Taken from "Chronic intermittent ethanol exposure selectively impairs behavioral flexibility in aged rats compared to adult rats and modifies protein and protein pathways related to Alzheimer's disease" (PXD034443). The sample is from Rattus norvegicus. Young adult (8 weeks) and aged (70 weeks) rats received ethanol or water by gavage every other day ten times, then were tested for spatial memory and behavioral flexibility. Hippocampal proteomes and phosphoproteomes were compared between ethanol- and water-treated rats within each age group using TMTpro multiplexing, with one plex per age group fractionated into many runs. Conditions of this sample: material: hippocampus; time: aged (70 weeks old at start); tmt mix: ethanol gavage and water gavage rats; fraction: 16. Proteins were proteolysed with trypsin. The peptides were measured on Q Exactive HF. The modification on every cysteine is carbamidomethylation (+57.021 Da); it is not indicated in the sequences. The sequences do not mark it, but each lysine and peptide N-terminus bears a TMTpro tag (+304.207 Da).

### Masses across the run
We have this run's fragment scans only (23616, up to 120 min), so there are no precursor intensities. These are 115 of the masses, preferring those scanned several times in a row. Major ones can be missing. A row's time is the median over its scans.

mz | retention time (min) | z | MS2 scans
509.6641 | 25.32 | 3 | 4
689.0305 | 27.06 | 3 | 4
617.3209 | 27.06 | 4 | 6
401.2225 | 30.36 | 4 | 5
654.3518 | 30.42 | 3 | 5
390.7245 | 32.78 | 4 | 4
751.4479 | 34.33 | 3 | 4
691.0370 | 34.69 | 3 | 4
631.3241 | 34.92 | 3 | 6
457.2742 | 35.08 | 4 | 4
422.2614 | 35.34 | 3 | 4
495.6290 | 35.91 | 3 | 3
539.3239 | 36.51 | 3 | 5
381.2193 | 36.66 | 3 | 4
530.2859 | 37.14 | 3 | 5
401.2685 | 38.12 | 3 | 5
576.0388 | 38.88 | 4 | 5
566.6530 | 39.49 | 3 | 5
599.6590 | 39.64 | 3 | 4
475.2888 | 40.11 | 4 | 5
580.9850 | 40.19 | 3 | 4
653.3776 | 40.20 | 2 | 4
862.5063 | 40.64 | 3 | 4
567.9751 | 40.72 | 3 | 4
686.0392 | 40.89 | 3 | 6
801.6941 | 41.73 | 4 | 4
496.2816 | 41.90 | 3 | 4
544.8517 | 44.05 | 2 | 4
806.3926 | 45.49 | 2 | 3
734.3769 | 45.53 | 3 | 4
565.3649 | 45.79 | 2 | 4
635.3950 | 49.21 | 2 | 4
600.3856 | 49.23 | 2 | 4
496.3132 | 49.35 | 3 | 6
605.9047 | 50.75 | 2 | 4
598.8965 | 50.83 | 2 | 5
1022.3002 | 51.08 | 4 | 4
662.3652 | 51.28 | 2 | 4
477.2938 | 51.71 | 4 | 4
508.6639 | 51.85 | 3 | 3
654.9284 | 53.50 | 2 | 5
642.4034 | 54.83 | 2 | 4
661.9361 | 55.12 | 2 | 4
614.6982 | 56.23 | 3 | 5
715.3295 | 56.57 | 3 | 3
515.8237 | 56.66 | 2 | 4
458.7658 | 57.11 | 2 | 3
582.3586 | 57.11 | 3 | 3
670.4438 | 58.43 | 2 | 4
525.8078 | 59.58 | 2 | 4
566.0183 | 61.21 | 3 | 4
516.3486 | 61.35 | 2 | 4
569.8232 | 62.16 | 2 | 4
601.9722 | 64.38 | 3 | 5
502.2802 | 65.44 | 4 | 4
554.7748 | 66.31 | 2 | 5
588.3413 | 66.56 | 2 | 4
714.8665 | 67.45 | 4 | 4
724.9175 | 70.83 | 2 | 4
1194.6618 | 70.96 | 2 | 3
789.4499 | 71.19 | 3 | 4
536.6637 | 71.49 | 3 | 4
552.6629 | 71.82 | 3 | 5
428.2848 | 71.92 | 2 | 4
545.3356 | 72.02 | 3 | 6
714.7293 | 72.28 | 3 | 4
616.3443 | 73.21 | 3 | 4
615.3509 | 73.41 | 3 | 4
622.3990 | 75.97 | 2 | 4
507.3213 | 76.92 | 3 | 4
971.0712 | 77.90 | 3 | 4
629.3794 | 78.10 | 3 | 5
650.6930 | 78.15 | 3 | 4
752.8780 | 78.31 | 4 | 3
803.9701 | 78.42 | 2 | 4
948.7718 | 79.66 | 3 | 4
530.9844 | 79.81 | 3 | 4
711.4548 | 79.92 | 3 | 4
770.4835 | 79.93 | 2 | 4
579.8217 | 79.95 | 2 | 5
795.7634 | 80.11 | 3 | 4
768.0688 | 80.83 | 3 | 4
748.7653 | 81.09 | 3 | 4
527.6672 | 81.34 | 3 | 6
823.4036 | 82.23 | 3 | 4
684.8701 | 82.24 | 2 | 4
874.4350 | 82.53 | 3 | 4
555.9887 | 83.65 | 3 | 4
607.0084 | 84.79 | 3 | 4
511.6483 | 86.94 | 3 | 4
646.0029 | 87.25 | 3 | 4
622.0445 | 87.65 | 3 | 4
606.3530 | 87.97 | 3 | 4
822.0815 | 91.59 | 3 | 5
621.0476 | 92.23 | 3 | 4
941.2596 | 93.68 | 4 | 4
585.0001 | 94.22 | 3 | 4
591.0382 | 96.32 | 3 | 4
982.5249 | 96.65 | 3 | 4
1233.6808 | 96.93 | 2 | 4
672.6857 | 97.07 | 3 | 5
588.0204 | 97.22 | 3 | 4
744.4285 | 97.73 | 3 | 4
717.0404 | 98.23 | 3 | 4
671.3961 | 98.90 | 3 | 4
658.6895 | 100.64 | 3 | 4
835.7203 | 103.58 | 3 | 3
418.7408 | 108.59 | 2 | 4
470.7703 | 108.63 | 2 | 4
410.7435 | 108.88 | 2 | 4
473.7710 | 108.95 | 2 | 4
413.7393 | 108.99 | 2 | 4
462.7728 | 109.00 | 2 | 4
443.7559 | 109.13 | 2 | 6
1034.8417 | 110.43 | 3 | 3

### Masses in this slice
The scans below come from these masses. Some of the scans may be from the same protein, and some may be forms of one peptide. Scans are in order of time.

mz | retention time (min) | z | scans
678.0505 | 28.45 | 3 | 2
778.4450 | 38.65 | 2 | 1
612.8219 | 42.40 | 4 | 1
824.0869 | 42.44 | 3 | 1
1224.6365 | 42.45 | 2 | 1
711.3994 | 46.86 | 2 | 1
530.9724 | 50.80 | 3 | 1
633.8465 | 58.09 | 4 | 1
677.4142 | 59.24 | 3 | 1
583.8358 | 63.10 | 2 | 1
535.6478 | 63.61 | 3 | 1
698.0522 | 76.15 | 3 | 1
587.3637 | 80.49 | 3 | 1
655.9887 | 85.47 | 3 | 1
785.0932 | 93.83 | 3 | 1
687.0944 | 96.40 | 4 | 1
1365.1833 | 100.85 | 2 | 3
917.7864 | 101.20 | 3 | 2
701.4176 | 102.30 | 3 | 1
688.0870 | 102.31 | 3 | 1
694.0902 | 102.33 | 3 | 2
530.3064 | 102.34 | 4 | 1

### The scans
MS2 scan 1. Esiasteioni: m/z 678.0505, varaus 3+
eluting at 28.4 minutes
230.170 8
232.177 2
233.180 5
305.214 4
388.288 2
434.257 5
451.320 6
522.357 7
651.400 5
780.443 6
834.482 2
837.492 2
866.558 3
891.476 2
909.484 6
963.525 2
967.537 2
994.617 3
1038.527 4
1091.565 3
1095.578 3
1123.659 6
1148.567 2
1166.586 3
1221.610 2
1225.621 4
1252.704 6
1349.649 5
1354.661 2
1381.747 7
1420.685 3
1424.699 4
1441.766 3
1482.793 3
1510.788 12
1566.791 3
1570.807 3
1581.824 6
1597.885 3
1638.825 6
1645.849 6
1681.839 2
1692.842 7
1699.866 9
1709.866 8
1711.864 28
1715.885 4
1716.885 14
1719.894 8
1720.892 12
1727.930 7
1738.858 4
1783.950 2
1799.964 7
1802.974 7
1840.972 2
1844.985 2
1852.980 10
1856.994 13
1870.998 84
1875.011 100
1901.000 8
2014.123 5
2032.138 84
Rank 1: EKQEEEEAK [0.90]
Protein: E3 ubiquitin-protein ligase HUWE1 (Huwe1, P51593)
Peaks accounted for: 451.320 y1 +K; 522.357 y2 +A; 651.400 y3 +E; 780.443 y4 +E; 909.484 y5 +E; 1038.527 y6 +E; 1166.586 y7 +Q; 434.257 b1 +E; 866.558 b2 +K; 994.617 b3 +Q; 1123.659 b4 +E; 1252.704 b5 +E; 1381.747 b6 +E; 1510.788 b7 +E; 1581.824 b8 +A; 891.476 y5-18; 1148.567 y7-18; 1482.793 a7; 2032.138 p; 305.214 intact tag

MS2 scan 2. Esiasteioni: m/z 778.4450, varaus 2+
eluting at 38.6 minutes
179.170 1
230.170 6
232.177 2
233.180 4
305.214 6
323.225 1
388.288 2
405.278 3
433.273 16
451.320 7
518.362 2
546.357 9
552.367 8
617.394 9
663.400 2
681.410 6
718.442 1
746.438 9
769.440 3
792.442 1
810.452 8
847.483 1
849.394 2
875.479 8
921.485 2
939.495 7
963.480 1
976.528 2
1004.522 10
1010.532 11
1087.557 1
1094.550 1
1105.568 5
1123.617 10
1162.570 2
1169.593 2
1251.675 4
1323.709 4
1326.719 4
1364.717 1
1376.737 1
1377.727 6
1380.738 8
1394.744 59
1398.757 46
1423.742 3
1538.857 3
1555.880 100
Rank 1: QLAEEETK [0.99]
Protein: E3 ubiquitin-protein ligase HUWE1 (Huwe1, P51593)
Peaks accounted for: 451.320 y1 +K; 552.367 y2 +T; 681.410 y3 +E; 810.452 y4 +E; 939.495 y5 +E; 1010.532 y6 +A; 1123.617 y7 +L; 433.273 b1 +Q; 546.357 b2 +L; 617.394 b3 +A; 746.438 b4 +E; 875.479 b5 +E; 1004.522 b6 +E; 1105.568 b7 +T; 663.400 y3-18; 792.442 y4-18; 921.485 y5-18; 1087.557 b7-18; 405.278 a1; 518.362 a2; 718.442 a4; 847.483 a5; 976.528 a6; 769.440 p-18^2; 1555.880 p; 305.214 intact tag

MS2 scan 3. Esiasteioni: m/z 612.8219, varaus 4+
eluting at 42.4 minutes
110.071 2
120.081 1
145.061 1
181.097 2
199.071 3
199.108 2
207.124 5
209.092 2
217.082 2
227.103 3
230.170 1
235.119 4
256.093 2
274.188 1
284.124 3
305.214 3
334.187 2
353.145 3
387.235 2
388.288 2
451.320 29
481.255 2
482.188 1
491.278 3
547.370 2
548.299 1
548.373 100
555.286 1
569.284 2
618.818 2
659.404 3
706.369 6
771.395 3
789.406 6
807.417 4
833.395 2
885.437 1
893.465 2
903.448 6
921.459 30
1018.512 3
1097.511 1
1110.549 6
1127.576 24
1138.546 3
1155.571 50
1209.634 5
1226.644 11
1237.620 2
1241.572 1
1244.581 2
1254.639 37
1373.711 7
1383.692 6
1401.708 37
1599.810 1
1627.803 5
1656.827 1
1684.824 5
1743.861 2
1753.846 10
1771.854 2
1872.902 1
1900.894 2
Rank 1: GEGGTTNPHVFPEGSEPK [0.99]
Protein: Ubiquitin thioesterase OTUB1 (Otub1, B2RYG6)
Peaks accounted for: 451.320 y1 +K; 548.373 y2 +P; 491.278 b2 +GE; 548.299 b3 +G; 706.369 b5 +GT; 807.417 b6 +T; 921.459 b7 +N; 1018.512 b8 +P; 1155.571 b9 +H; 1254.639 b10 +V; 1401.708 b11 +F; 1627.803 b13 +PE; 1684.824 b14 +G; 1771.854 b15 +S; 1900.894 b16 +E; 659.404 y3-18; 789.406 b6-18; 903.448 b7-18; 1138.546 b9-17; 569.284 b9-18^2; 1237.620 b10-17; 618.818 b10-18^2; 1383.692 b11-18; 1753.846 b15-18; 893.465 a7; 1127.576 a9; 1226.644 a10; 1373.711 a11; 1599.810 a13; 1656.827 a14; 1743.861 a15; 1872.902 a16; 145.061 int GS; 199.071 int SE-18; 199.108 int PE-28; 207.124 int PH-28; 209.092 int PE-18; 217.082 int SE; 227.103 int PE; 235.119 int PH; 284.124 int PEG; 334.187 int PHV; 481.255 int PHVF; 110.071 Imm-H; 120.081 Imm-F; 305.214 intact tag

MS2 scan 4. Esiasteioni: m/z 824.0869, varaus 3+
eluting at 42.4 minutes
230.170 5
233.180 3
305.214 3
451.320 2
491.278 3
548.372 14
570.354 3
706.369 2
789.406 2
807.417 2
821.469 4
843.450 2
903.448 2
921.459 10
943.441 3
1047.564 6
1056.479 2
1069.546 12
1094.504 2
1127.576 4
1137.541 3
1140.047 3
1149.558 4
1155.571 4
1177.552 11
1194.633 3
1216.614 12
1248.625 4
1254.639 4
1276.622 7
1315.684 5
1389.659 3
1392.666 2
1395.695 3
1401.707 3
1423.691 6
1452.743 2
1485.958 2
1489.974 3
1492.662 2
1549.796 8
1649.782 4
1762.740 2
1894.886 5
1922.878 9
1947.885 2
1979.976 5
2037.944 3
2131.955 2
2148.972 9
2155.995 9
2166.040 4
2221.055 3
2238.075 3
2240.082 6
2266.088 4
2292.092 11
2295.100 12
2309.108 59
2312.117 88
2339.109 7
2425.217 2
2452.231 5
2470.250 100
Against scan 3, the neutral mass is about 21.98 Da heavier. The peaks in common include scan 3's b5, b6, b7, b9, b10, b11, y1 and y2. Moved by the same mass: scan 3's b13 to 1649.782, b16 to 1922.878.
Rank 1: GEGGTTNPHVFPEGSEPK + a sodium ion in place of a proton (+21.982 Da) (site open) [0.90]
Protein: Ubiquitin thioesterase OTUB1 (Otub1, B2RYG6)
Peaks accounted for: 451.320 y1 +K; 548.372 y2 +P; 821.469 y5 +GSE; 1069.546 y7 +PE[Cation:Na]; 1216.614 y8 +F; 1315.684 y9 +V; 1452.743 y10 +H; 1549.796 y11 +P; 1979.976 y16; 491.278 b2 +GE; 706.369 b5 +GGT; 807.417 b6 +T; 921.459 b7 +N; 1155.571 b9 +PH; 1254.639 b10 +V; 1401.707 b11 +F; 1649.782 b13 +PE[Cation:Na]; 1922.878 b16 +GSE; 789.406 b6-18; 903.448 b7-18; 1127.576 a9; 1894.886 a16; 2470.250 p; 305.214 intact tag

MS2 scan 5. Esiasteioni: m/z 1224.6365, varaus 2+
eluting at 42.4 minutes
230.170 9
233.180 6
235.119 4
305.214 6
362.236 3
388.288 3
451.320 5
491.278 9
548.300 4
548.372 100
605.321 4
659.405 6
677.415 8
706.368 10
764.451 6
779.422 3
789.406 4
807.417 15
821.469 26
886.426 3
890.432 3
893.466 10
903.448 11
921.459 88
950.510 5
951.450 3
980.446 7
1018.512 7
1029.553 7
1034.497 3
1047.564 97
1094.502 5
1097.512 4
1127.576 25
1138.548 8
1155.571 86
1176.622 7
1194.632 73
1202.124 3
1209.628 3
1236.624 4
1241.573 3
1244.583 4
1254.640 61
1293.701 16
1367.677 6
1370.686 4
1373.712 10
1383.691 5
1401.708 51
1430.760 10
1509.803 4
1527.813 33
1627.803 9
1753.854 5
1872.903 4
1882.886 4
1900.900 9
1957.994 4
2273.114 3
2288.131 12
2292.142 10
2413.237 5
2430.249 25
The same neutral mass as scan 3, at another charge and at about the same time. Recurring here: that scan's b8, b9, b10, b11, b13, b16, y1 and y2.
Rank 1: GEGGTTNPHVFPEGSEPK [0.99]
Protein: Ubiquitin thioesterase OTUB1 (Otub1, B2RYG6)
Peaks accounted for: 451.320 y1 +K; 548.372 y2 +P; 677.415 y3 +E; 764.451 y4 +S; 821.469 y5 +G; 950.510 y6 +E; 1047.564 y7 +P; 1194.632 y8 +F; 1293.701 y9 +V; 1430.760 y10 +H; 1527.813 y11 +P; 1957.994 y16; 362.236 b1 +G; 491.278 b2 +E; 548.300 b3 +G; 605.321 b4 +G; 706.368 b5 +T; 807.417 b6 +T; 921.459 b7 +N; 1018.512 b8 +P; 1155.571 b9 +H; 1254.640 b10 +V; 1401.708 b11 +F; 1627.803 b13 +PE; 886.426 b15^2 +GS; 1900.900 b16 +E; 659.405 y3-18; 1029.553 y7-18; 1176.622 y8-18; 1509.803 y11-18; 789.406 b6-18; 903.448 b7-18; 1138.548 b9-17; 1236.624 b10-18; 1383.691 b11-18; 1753.854 b15-18; 1882.886 b16-18; 779.422 a6; 893.466 a7; 1127.576 a9; 1373.712 a11; 1872.903 a16; 235.119 int PH; 305.214 intact tag

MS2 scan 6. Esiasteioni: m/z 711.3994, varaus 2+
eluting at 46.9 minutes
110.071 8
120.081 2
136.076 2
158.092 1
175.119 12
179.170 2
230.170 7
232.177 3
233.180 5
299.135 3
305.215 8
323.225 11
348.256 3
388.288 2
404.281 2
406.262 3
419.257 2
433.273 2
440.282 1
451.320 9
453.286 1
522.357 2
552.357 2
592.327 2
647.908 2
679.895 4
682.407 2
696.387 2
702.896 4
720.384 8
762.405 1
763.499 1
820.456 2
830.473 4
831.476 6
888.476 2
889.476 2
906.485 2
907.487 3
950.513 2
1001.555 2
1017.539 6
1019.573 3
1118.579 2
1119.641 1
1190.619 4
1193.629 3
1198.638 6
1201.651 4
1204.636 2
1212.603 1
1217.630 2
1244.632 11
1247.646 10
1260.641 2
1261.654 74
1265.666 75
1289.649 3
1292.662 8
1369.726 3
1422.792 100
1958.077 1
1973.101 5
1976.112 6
Rank 1: TGEGAVSLVER [0.90]
Protein: Anaphase-promoting complex subunit 5 (Anapc5, A1L1K3)
Peaks accounted for: 175.119 y1 +R; 830.473 y8; 406.262 b1 +T; 592.327 b3 +GE; 720.384 b5 +GA; 906.485 b7 +VS; 1019.573 b8 +L; 158.092 y1-17; 888.476 b7-18; 1001.555 b8-18; 305.215 intact tag

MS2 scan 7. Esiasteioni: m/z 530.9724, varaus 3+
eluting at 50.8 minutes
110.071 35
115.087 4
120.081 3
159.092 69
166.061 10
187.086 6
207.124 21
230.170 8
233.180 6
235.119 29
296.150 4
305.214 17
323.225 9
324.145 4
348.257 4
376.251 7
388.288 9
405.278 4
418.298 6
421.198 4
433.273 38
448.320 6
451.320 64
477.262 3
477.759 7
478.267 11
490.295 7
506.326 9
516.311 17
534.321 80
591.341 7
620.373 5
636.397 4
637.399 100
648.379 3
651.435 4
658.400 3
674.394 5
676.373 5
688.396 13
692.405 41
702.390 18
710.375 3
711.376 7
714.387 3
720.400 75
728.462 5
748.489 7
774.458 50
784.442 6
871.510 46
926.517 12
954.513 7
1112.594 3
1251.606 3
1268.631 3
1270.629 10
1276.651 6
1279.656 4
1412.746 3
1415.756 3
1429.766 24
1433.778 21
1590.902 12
Rank 1: QTWPHWK [0.99]
Protein: Unconventional myosin-Ib (Myo1b, Q05096)
Peaks accounted for: 451.320 y1 +K; 637.399 y2 +W; 774.458 y3 +H; 871.510 y4 +P; 433.273 b1 +Q; 534.321 b2 +T; 720.400 b3 +W; 954.513 b5 +PH; 477.759 b5^2; 620.373 y2-17; 516.311 b2-18; 702.390 b3-18; 405.278 a1; 506.326 a2; 692.405 a3; 926.517 a5; 1590.902 p; 207.124 int PH-28; 235.119 int PH; 296.150 int HW-28; 324.145 int HW; 421.198 int WPH; 110.071 Imm-H; 159.092 Imm-W; 305.214 intact tag

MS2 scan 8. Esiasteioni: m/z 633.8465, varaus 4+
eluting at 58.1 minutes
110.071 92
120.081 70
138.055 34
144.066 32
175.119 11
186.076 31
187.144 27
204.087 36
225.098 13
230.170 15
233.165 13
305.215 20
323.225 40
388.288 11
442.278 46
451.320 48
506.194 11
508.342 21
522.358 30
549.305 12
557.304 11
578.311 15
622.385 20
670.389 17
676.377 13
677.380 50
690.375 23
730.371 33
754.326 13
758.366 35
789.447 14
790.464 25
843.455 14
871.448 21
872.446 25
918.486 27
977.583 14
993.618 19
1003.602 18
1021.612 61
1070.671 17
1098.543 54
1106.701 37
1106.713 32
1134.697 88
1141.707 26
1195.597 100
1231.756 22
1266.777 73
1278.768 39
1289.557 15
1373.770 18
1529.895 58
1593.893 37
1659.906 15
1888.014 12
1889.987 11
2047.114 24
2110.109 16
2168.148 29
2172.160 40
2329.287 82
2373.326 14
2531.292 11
Rank 1: RPPPPATLPPESDIDLGPR plus O-linked sugar of composition HexNAc1 (+203.079 Da), site not determined [0.90]
Protein: Neuroligin-2 (Nlgn2, Q62888)
Peaks accounted for: 175.119 y1 +R; 442.278 y4 +LGP; 557.304 y5 +D; 670.389 y6 +I; 872.446 y8 +SD; 1098.543 y10 +PE; 1195.597 y11 +P; 1021.612 b7; 1134.697 b8 +L; 1231.756 b9 +P; 1659.906 b13; 1888.014 b15 +ID; 1003.602 b7-18; 993.618 a7; 1106.701 a8; 138.055 HexNAc fragment; 144.066 HexNAc fragment; 186.076 HexNAc-H2O; 204.087 HexNAc; 2329.287 Y0; 305.215 intact tag

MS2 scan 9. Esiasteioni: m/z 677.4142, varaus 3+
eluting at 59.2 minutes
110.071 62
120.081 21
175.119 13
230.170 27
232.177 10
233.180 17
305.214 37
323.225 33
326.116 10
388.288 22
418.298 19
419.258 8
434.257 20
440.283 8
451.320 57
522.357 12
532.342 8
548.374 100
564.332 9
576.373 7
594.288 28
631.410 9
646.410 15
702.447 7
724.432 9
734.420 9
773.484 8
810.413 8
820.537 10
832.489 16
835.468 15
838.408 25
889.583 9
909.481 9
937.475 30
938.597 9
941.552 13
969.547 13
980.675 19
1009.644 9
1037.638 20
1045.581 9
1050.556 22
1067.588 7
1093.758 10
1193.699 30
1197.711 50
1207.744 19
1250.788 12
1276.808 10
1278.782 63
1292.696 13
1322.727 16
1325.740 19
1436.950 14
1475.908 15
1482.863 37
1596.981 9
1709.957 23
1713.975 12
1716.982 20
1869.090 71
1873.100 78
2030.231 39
Rank 1: ECPFVIKPK [0.99]
Protein: E3 ubiquitin-protein ligase HUWE1 (Huwe1, P51593)
Peaks accounted for: 451.320 y1 +K; 548.374 y2 +P; 980.675 y3 +K; 1093.758 y4 +I; 1436.950 y7 +PFV; 1596.981 y8 +C; 434.257 b1 +E; 594.288 b2 +C; 838.408 b4 +PF; 937.475 b5 +V; 1050.556 b6 +I; 1482.863 b7 +K; 810.413 a4; 909.481 a5; 2030.231 p; 889.583 int PFVIK; 120.081 Imm-F; 305.214 intact tag
Further peaks fit a co-eluting peptide: NIVAAMK, 2+, precursor 677.92. Ions: 532.342 b2; 631.410 b3; 702.447 b4; 724.432 y4; 773.484 b5

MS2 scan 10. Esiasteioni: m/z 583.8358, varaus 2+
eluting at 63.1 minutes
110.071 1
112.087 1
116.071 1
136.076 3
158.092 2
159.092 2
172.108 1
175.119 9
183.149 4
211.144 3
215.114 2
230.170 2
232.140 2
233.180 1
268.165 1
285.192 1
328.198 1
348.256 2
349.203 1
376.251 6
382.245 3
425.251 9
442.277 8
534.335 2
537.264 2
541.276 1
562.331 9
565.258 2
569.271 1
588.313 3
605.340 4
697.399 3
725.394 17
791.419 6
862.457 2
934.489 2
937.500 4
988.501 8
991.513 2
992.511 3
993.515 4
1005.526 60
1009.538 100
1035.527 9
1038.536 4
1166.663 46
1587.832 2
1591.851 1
Rank 1: AWYPLGR [0.99]
Protein: Dolichyl-diphosphooligosaccharide--protein glycosyltransferase subunit STT3A (Stt3a, A0A8I6AND0)
Peaks accounted for: 175.119 y1 +R; 232.140 y2 +G; 442.277 y4 +PL; 605.340 y5 +Y; 791.419 y6 +W; 376.251 b1 +A; 562.331 b2 +W; 725.394 b3 +Y; 158.092 y1-17; 215.114 y2-17; 328.198 y3-17; 425.251 y4-17; 588.313 y5-17; 348.256 a1; 534.335 a2; 697.399 a3; 1166.663 p; 268.165 int PLG; 112.087 Imm-R-17; 136.076 Imm-Y; 159.092 Imm-W

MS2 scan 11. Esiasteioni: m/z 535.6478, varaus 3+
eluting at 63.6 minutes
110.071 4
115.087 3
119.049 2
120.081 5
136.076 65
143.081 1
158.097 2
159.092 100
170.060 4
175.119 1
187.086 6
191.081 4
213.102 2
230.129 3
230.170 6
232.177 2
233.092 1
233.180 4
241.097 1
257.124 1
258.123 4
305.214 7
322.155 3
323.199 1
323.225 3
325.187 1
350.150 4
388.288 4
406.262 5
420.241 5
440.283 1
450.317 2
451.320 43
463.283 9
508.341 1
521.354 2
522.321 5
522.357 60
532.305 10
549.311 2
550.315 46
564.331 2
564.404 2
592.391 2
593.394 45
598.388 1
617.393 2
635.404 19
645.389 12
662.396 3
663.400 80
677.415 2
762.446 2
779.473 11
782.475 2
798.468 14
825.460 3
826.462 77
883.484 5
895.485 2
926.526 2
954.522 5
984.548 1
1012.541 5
Rank 1: TGSIYWAAK [0.99]
Protein: Dolichyl-diphosphooligosaccharide--protein glycosyltransferase subunit STT3A (Stt3a, A0A8I6AND0)
Peaks accounted for: 451.320 y1 +K; 522.357 y2 +A; 593.394 y3 +A; 779.473 y4 +W; 406.262 b1 +T; 463.283 b2 +G; 550.315 b3 +S; 663.400 b4 +I; 826.462 b5 +Y; 1012.541 b6 +W; 762.446 y4-17; 532.305 b3-18; 645.389 b4-18; 522.321 a3; 635.404 a4; 798.468 a5; 984.548 a6; 115.087 int AA-28; 143.081 int AA; 230.129 int WA-28; 258.123 int WA; 322.155 int YW-28; 350.150 int YW; 136.076 Imm-Y; 159.092 Imm-W; 305.214 intact tag

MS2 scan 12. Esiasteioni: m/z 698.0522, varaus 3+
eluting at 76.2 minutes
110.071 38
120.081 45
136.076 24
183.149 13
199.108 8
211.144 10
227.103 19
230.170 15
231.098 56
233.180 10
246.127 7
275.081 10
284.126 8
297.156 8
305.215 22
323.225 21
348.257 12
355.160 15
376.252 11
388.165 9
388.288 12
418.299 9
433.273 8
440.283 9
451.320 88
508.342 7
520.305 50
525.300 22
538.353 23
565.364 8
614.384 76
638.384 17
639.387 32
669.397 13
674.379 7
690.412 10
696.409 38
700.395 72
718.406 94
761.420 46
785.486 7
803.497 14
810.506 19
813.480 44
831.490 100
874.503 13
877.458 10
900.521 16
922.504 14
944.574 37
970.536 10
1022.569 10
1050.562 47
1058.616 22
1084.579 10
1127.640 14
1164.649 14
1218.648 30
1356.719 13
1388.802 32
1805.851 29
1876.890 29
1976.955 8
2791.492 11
Rank 1: AGSPTLLNCLM[Oxidation]YK [0.99]
Protein: a variant or close relative of Dolichyl-diphosphooligosaccharide--protein glycosyltransferase subunit STT3A (Stt3a, A0A8I6AND0)
Peaks accounted for: 451.320 y1 +K; 614.384 y2 +Y; 761.420 y3 +M[Oxidation]; 874.503 y4 +L; 376.252 b1 +A; 433.273 b2 +G; 520.305 b3 +S; 718.406 b5 +PT; 831.490 b6 +L; 944.574 b7 +L; 1058.616 b8 +N; 1218.648 b9 +C; 810.506 y4-64; 970.536 y5-64; 1084.579 y6-64; 700.395 b5-18; 813.480 b6-18; 348.257 a1; 690.412 a5; 803.497 a6; 199.108 int PT; 275.081 int NC; 388.165 int LNC; 136.076 Imm-Y; 305.215 intact tag

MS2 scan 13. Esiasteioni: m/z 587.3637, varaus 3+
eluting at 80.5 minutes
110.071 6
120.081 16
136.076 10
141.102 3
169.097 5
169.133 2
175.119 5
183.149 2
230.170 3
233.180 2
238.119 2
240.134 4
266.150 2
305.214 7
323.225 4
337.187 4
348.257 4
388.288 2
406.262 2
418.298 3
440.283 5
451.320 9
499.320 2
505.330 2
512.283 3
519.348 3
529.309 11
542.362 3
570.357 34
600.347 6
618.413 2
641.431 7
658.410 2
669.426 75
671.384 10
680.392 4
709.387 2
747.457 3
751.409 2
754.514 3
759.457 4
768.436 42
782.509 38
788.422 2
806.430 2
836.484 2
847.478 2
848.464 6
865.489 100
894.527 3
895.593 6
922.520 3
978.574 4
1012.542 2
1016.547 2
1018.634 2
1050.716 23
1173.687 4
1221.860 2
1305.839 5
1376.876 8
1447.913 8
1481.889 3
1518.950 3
Rank 1: PPAVIIPPAAPLSGR [0.99]
Protein: Serine/threonine-protein kinase WNK1 (Wnk1, Q9JIH7)
Peaks accounted for: 175.119 y1 +R; 529.309 y5; 600.347 y6 +A; 671.384 y7 +A; 768.436 y8 +P; 865.489 y9 +P; 978.574 y10 +I; 499.320 b2 +PP; 570.357 b3 +A; 669.426 b4 +V; 782.509 b5 +I; 895.593 b6 +I; 512.283 y5-17; 751.409 y8-17; 847.478 y9-18; 848.464 y9-17; 542.362 a3; 641.431 a4; 754.514 a5; 141.102 int PA-28; 169.097 int PA; 240.134 int PAA; 266.150 int PPA; 337.187 int PPAA; 305.214 intact tag

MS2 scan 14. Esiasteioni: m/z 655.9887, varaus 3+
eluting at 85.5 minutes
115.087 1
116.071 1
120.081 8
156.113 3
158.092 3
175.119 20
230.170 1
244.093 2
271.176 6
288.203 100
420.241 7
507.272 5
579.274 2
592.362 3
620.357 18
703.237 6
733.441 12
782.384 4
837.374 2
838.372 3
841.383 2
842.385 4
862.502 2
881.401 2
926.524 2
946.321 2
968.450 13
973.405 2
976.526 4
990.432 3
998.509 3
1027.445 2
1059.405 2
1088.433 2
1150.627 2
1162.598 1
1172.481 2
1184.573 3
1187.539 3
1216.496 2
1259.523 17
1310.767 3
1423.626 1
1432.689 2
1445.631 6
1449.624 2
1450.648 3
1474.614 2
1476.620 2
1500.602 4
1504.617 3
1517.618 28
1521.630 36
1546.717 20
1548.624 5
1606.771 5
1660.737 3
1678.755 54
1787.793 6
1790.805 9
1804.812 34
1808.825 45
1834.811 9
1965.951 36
Rank 1: DSLLQDGEFTMDLR, carrying a sodium ion in place of a proton (+21.982 Da) at an undetermined site [0.90]
Protein: Profilin-1 (Pfn1, P62963)
Peaks accounted for: 175.119 y1 +R; 288.203 y2 +L; 782.384 y6; 990.432 y8 +GE[Cation:Na]; 1546.717 y13; 420.241 b1 +D; 507.272 b2 +S; 620.357 b3 +L; 733.441 b4 +L; 976.526 b6 +QD; 1184.573 b8 +GE[Cation:Na]; 1432.689 b10 +FT; 1678.755 b12 +MD; 158.092 y1-17; 271.176 y2-17; 973.405 y8-17; 1088.433 y9-17; 1216.496 y10-17; 1660.737 b12-18; 592.362 a3; 1965.951 p; 244.093 int QD; 120.081 Imm-F

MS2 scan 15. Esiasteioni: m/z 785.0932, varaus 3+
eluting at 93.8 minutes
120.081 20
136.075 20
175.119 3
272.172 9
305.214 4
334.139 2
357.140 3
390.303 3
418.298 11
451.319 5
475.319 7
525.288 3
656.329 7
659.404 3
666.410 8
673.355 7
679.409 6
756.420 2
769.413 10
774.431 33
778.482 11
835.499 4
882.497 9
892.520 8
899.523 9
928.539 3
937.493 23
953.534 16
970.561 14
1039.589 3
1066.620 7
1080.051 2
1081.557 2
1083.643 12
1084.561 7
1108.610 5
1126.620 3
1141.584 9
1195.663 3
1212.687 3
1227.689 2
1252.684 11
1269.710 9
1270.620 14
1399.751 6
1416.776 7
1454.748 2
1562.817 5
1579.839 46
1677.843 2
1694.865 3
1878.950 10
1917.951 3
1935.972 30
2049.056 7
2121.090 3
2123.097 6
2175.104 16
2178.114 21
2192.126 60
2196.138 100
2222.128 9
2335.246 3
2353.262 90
Rank 1: LGPSDYFGEIALLMNRPR [0.99]
Protein: cAMP-dependent protein kinase type I-alpha regulatory subunit (Prkar1a, P09456)
Peaks accounted for: 175.119 y1 +R; 272.172 y2 +P; 673.355 y5 +MNR; 899.523 y7 +LL; 970.561 y8 +A; 1083.643 y9 +I; 1212.687 y10 +E; 1269.710 y11 +G; 1416.776 y12 +F; 1579.839 y13 +Y; 1694.865 y14 +D; 1878.950 y16 +PS; 1935.972 y17 +G; 418.298 b1 +L; 475.319 b2 +G; 659.404 b4 +PS; 774.431 b5 +D; 937.493 b6 +Y; 1084.561 b7 +F; 1141.584 b8 +G; 1270.620 b9 +E; 1454.748 b11 +IA; 525.288 y4-17; 656.329 y5-17; 769.413 y6-17; 882.497 y7-17; 953.534 y8-17; 1066.620 y9-17; 1195.663 y10-17; 1252.684 y11-17; 1399.751 y12-17; 1562.817 y13-17; 1677.843 y14-17; 1917.951 y17-18; 756.420 b5-18; 1081.557 b17-17^2; 390.303 a1; 2353.262 p; 334.139 int FGE; 357.140 int GPSD; 120.081 Imm-F; 136.075 Imm-Y; 305.214 intact tag

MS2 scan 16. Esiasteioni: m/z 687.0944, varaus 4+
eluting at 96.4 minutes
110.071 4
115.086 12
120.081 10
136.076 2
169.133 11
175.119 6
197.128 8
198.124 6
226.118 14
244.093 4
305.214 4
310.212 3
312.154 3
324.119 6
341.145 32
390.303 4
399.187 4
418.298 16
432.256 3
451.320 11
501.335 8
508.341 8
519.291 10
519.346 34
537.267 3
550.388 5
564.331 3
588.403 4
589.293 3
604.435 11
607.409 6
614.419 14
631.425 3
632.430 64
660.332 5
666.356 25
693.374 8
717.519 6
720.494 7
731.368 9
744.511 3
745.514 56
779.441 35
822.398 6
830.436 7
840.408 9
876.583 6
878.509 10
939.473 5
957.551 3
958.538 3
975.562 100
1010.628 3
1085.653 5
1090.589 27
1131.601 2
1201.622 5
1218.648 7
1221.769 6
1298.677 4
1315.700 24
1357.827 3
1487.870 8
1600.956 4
Rank 1: TASEM[Oxidation]VLADDNFSTIVAAVEEGR [0.90]
Protein: Sarcoplasmic/endoplasmic reticulum calcium ATPase 2 (Atp2a2, P11507) (or a close relative)
Peaks accounted for: 175.119 y1 +R; 589.293 y5; 660.332 y6 +A; 731.368 y7 +A; 830.436 y8 +V; 1131.601 y11 +STI; 564.331 b3 +TAS; 693.374 b4 +E; 840.408 b5 +M[Oxidation]; 939.473 b6 +V; 822.398 b5-18; 120.081 Imm-F; 305.214 intact tag

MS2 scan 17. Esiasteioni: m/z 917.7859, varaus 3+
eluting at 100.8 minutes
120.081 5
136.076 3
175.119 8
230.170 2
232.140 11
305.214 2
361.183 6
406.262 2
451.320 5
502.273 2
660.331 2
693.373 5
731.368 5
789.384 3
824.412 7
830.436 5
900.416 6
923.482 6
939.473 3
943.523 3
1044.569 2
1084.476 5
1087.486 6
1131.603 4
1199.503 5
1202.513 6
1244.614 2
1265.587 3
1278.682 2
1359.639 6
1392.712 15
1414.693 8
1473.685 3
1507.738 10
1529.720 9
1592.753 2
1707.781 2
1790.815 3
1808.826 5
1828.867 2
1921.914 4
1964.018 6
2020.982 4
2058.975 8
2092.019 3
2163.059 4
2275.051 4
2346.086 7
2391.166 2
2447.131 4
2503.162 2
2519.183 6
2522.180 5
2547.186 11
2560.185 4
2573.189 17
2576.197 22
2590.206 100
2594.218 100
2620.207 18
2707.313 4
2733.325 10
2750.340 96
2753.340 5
Compared with scan 16, this peptide measures about 5.99 Da heavier. Recurring here: scan 16's b4, y1, y6, y7, y8 and y11.
Rank 1: TASEMVLADDNFSTIVAAVEEGR with a sodium ion in place of a proton (+21.982 Da) (unlocalised) [0.90]
Protein: Sarcoplasmic/endoplasmic reticulum calcium ATPase 2 (Atp2a2, P11507) (or a close relative)
Peaks accounted for: 175.119 y1 +R; 232.140 y2 +G; 361.183 y3 +E; 660.331 y6 +AVE; 731.368 y7 +A; 830.436 y8 +V; 943.523 y9 +I; 1044.569 y10 +T; 1131.603 y11 +S; 1392.712 y13 +NF; 1507.738 y14 +D; 1828.867 y17 +LAD[Cation:Na]; 2058.975 y19 +MV; 2275.051 y21 +SE; 2346.086 y22 +A; 406.262 b1 +T; 693.373 b4 +ASE; 824.412 b5 +M; 923.482 b6 +V; 1244.614 b9 +LAD[Cation:Na]; 1359.639 b10 +D; 1473.685 b11 +N; 1707.781 b13 +FS; 1808.826 b14 +T; 1921.914 b15 +I; 2020.982 b16 +V; 2092.019 b17 +A; 2163.059 b18 +A; 2391.166 b20 +VE; 1790.815 b14-18; 2503.162 b21-17; 2560.185 b22-17; 120.081 Imm-F; 305.214 intact tag

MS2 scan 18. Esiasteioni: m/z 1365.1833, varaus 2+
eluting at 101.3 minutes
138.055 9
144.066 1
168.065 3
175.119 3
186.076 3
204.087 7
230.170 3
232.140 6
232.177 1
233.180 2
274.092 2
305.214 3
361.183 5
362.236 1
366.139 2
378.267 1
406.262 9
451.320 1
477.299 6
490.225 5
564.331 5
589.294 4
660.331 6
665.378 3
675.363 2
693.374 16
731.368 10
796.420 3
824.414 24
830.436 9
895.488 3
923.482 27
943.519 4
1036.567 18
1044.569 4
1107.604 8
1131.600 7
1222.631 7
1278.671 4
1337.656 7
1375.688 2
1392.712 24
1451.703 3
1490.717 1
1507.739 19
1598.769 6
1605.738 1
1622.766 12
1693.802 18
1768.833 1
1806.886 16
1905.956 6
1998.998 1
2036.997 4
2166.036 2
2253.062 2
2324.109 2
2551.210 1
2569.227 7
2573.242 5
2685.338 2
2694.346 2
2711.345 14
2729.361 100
Against scan 16, this peptide measures about 16.00 Da lighter. Shared peaks include scan 16's b3, b4, y1, y5, y6, y7, y8 and y11. Moved by the same mass: that scan's b5 to 824.414, b6 to 923.482.
Rank 1: TASEMVLADDNFSTIVAAVEEGR [0.99]
Protein: Sarcoplasmic/endoplasmic reticulum calcium ATPase 2 (Atp2a2, P11507) (or a close relative)
Peaks accounted for: 175.119 y1 +R; 232.140 y2 +G; 361.183 y3 +E; 490.225 y4 +E; 589.294 y5 +V; 660.331 y6 +A; 731.368 y7 +A; 830.436 y8 +V; 943.519 y9 +I; 1044.569 y10 +T; 1131.600 y11 +S; 1278.671 y12 +F; 1392.712 y13 +N; 1507.739 y14 +D; 1622.766 y15 +D; 1693.802 y16 +A; 1806.886 y17 +L; 1905.956 y18 +V; 2036.997 y19 +M; 2166.036 y20 +E; 2253.062 y21 +S; 2324.109 y22 +A; 406.262 b1 +T; 477.299 b2 +A; 564.331 b3 +S; 693.374 b4 +E; 824.414 b5 +M; 923.482 b6 +V; 1036.567 b7 +L; 1107.604 b8 +A; 1222.631 b9 +D; 1337.656 b10 +D; 1451.703 b11 +N; 1598.769 b12 +F; 1998.998 b16; 1375.688 y13-17; 1490.717 y14-17; 1605.738 y15-17; 675.363 b4-18; 1768.833 b14-18; 378.267 a1; 665.378 a4; 796.420 a5; 895.488 a6; 2729.361 p; 305.214 intact tag

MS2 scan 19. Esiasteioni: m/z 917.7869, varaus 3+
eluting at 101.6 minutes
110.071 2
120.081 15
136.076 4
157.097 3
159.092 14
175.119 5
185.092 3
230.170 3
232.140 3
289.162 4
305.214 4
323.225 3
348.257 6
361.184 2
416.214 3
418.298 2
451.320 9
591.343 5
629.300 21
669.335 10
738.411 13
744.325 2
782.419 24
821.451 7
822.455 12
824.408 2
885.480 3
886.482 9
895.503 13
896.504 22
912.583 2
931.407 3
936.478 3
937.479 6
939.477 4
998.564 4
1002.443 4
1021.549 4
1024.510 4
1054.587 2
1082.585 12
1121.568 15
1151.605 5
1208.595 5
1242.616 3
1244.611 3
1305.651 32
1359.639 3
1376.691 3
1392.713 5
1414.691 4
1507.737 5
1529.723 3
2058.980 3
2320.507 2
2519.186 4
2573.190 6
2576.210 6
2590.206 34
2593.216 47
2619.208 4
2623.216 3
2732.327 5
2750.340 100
Rank 1: TASEMVLADDNFSTIVAAVEEGR with a sodium ion in place of a proton (+21.982 Da) (unlocalised) [0.40]
Protein: Sarcoplasmic/endoplasmic reticulum calcium ATPase 2 (Atp2a2, P11507) (or a close relative), if the peptide is right
Peaks accounted for: 175.119 y1 +R; 232.140 y2 +G; 361.184 y3 +E; 1392.713 y13; 1507.737 y14 +D; 2058.980 y19; 824.408 b5; 1244.611 b9; 1359.639 b10 +D; 120.081 Imm-F; 305.214 intact tag

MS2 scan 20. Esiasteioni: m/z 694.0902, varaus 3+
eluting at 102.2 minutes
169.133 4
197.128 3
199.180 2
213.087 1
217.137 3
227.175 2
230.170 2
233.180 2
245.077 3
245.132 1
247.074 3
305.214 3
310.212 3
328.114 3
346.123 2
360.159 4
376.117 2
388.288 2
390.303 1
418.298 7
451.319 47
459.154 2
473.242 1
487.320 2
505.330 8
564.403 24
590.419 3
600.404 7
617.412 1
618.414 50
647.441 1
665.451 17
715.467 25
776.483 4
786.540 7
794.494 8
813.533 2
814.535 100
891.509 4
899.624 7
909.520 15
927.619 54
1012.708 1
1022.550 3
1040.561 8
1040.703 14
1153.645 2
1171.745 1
Rank 1: ISLPVILMDETLK [0.99]
Protein: Sarcoplasmic/endoplasmic reticulum calcium ATPase 2 (Atp2a2, P11507)
Peaks accounted for: 451.319 y1 +K; 564.403 y2 +L; 665.451 y3 +T; 794.494 y4 +E; 909.520 y5 +D; 1040.561 y6 +M; 1153.645 y7 +L; 418.298 b1 +I; 505.330 b2 +S; 618.414 b3 +L; 715.467 b4 +P; 814.535 b5 +V; 927.619 b6 +I; 1040.703 b7 +L; 1171.745 b8 +M; 647.441 y3-18; 776.483 y4-18; 891.509 y5-18; 1022.550 y6-18; 487.320 b2-18; 600.404 b3-18; 390.303 a1; 590.419 a3; 786.540 a5; 899.624 a6; 1012.708 a7; 169.133 int PV-28; 197.128 int PV; 199.180 int IL-28; 217.137 int LM-28; 227.175 int IL; 245.077 int DE; 245.132 int LM; 247.074 int MD; 310.212 int LPV; 328.114 int DET-18; 346.123 int DET; 360.159 int LMD; 376.117 int MDE; 473.242 int ILMD; 305.214 intact tag

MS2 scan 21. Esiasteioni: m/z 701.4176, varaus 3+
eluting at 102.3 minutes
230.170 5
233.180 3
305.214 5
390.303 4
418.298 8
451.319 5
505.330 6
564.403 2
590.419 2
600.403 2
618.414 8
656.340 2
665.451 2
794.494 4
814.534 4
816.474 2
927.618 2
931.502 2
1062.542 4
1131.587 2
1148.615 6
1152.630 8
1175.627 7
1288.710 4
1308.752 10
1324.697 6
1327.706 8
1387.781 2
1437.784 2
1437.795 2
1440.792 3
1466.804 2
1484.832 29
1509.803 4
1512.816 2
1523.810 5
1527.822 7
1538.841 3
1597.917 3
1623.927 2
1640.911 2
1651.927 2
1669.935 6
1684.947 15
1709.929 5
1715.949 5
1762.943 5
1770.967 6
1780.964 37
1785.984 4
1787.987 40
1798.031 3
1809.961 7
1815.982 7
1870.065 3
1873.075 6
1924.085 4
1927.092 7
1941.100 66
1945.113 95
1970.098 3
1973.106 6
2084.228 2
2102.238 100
Compared with scan 20, the neutral mass is about 21.98 Da heavier. Shared peaks include scan 20's b1, b2, b3, b5, b6, y1, y2 and y3. Shifted by that mass: that scan's y4 to 816.474, y5 to 931.502, y6 to 1062.542, y7 to 1175.627.
Rank 1: ISLPVILMDETLK with a sodium ion in place of a proton (+21.982 Da) (unlocalised) [0.90]
Protein: Sarcoplasmic/endoplasmic reticulum calcium ATPase 2 (Atp2a2, P11507)
Peaks accounted for: 451.319 y1 +K; 564.403 y2 +L; 665.451 y3 +T; 816.474 y4 +E[Cation:Na]; 931.502 y5 +D; 1062.542 y6 +M; 1175.627 y7 +L; 1288.710 y8 +I; 1387.781 y9 +V; 1484.832 y10 +P; 1597.917 y11 +L; 1684.947 y12 +S; 418.298 b1 +I; 505.330 b2 +S; 618.414 b3 +L; 814.534 b5 +PV; 927.618 b6 +I; 1437.795 b10; 1538.841 b11 +T; 1651.927 b12 +L; 600.403 b3-18; 390.303 a1; 590.419 a3; 1623.927 a12; 2102.238 p; 305.214 intact tag

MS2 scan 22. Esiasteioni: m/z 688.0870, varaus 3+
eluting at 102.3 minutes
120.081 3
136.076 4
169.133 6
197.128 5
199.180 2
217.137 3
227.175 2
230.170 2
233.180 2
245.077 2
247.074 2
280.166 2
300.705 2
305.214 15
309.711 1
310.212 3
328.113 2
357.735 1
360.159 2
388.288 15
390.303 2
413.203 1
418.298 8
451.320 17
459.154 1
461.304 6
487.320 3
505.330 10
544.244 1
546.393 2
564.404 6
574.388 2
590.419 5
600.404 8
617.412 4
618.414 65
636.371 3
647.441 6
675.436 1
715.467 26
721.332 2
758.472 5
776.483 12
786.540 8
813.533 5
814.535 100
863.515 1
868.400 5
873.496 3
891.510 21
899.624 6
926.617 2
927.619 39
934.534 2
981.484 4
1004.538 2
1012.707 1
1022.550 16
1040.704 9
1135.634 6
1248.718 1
Compared with scan 20, this peptide measures about 18.01 Da lighter. The peaks in common include scan 20's b2, b3, b4, b5, b6, b7, y1 and y2. Shifted by that mass: scan 20's y3 to 647.441, y4 to 776.483, y5 to 891.510, y6 to 1022.550, y7 to 1135.634.
Rank 1: ISLPVILMDET[Dehydrated]LK [0.85]
Protein: Sarcoplasmic/endoplasmic reticulum calcium ATPase 2 (Atp2a2, P11507)
Peaks accounted for: 451.320 y1 +K; 564.404 y2 +L; 647.441 y3 +T[Dehydrated]; 776.483 y4 +E; 891.510 y5 +D; 1022.550 y6 +M; 1135.634 y7 +L; 1248.718 y8 +I; 418.298 b1 +I; 505.330 b2 +S; 618.414 b3 +L; 715.467 b4 +P; 814.535 b5 +V; 927.619 b6 +I; 1040.704 b7 +L; 546.393 y2-18; 758.472 y4-18; 873.496 y5-18; 1004.538 y6-18; 487.320 b2-18; 600.404 b3-18; 390.303 a1; 590.419 a3; 786.540 a5; 899.624 a6; 1012.707 a7; 169.133 int PV-28; 197.128 int PV; 199.180 int IL-28; 227.175 int IL; 245.077 int DE; 247.074 int MD; 310.212 int LPV; 328.113 int DET[Dehydrated]; 360.159 int LMD; 459.154 int MDET[Dehydrated]; 305.214 intact tag

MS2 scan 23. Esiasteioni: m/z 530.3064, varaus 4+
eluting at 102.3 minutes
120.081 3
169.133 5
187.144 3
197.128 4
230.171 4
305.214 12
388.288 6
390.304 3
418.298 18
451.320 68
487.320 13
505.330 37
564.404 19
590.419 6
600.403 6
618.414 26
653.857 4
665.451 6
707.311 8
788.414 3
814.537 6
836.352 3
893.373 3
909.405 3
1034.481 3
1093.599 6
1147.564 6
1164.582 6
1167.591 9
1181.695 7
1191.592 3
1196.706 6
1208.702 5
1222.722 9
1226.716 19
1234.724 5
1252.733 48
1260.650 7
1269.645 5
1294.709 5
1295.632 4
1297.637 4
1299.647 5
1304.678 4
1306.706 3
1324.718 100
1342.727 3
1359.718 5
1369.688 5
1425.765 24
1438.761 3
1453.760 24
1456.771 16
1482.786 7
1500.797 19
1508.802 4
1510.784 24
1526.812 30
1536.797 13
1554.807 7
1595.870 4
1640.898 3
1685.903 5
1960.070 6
Relative to scan 20, the neutral mass is about 37.95 Da heavier. Recurring here: that scan's b1, b2, b3, b5, y1, y2 and y3. Shifted by that mass: scan 20's y7 to 1191.592.
Rank 1: ISLPVILMDETLK, carrying a calcium ion in place of two protons (+37.947 Da) at an undetermined site [0.90]
Protein: Sarcoplasmic/endoplasmic reticulum calcium ATPase 2 (Atp2a2, P11507)
Peaks accounted for: 451.320 y1 +K; 564.404 y2 +L; 665.451 y3 +T; 1191.592 y7; 1304.678 y8 +I; 1500.797 y10 +PV; 418.298 b1 +I; 505.330 b2 +S; 618.414 b3 +L; 814.537 b5 +PV; 1324.718 b9; 1453.760 b10 +E; 1554.807 b11 +T; 1482.786 y10-18; 1595.870 y11-18; 487.320 b2-18; 600.403 b3-18; 1306.706 b9-18; 1536.797 b11-18; 390.304 a1; 590.419 a3; 1425.765 a10; 1526.812 a11; 169.133 int PV-28; 197.128 int PV; 707.311 int PVILMD[Cation:Ca]; 305.214 intact tag

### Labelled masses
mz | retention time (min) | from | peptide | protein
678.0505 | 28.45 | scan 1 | EKQEEEEAK | Huwe1
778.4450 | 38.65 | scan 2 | QLAEEETK | Huwe1
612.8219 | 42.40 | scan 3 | GEGGTTNPHVFPEGSEPK | Otub1
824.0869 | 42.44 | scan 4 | GEGGTTNPHVFPEGSEPK with a sodium ion in place of a proton (+21.982 Da); the site is not settled | Otub1
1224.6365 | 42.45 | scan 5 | GEGGTTNPHVFPEGSEPK | Otub1
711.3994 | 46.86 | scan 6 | TGEGAVSLVER | Anapc5
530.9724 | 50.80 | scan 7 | QTWPHWK | Myo1b
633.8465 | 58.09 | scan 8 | RPPPPATLPPESDIDLGPR with O-linked sugar of composition HexNAc1 (+203.079 Da); the site is not settled | Nlgn2
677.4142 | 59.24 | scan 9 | ECPFVIKPK | Huwe1
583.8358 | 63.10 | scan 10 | AWYPLGR | Stt3a
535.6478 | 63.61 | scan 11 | TGSIYWAAK | Stt3a
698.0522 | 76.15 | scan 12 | AGSPTLLNCLM[Oxidation]YK | a variant or close relative of Stt3a
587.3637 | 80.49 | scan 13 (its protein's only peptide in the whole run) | PPAVIIPPAAPLSGR | Wnk1 (rests on one peptide)
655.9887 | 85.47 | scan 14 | DSLLQDGEFTMDLR and a sodium ion in place of a proton (+21.982 Da), position not fixed by the fragments | Pfn1
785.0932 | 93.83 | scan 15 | LGPSDYFGEIALLMNRPR | Prkar1a
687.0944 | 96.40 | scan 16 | TASEM[Oxidation]VLADDNFSTIVAAVEEGR | Atp2a2 (or a close relative)
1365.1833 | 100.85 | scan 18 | TASEMVLADDNFSTIVAAVEEGR | Atp2a2 (or a close relative)
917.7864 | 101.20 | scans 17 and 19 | TASEMVLADDNFSTIVAAVEEGR plus a sodium ion in place of a proton (+21.982 Da), site not determined | Atp2a2 (or a close relative)
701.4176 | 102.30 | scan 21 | ISLPVILMDETLK plus a sodium ion in place of a proton (+21.982 Da), site not determined | Atp2a2
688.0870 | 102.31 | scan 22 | ISLPVILMDET[Dehydrated]LK | Atp2a2
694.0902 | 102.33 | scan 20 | ISLPVILMDETLK | Atp2a2
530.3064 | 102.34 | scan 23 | ISLPVILMDETLK, carrying a calcium ion in place of two protons (+37.947 Da) at an undetermined site | Atp2a2

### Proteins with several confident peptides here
- Scans 1, 2 and 9: 3 peptides of E3 ubiquitin-protein ligase HUWE1 (Huwe1, P51593). These scans cover residues 470-478, 1488-1496 and 2773-2780 of its 4454 residues.
- Scans 10, 11 and 12: 3 peptides of Dolichyl-diphosphooligosaccharide--protein glycosyltransferase subunit STT3A (Stt3a, A0A8I6AND0) or of its close relatives.
- Scans 16, 17, 18, 20, 21, 22 and 23: 2 peptides of Sarcoplasmic/endoplasmic reticulum calcium ATPase 2 (Atp2a2, P11507). These scans cover residues 728-750 and 972-984 of its 1043 residues. 1 of the peptides could also come from a close relative. Scan 19 may belong here too.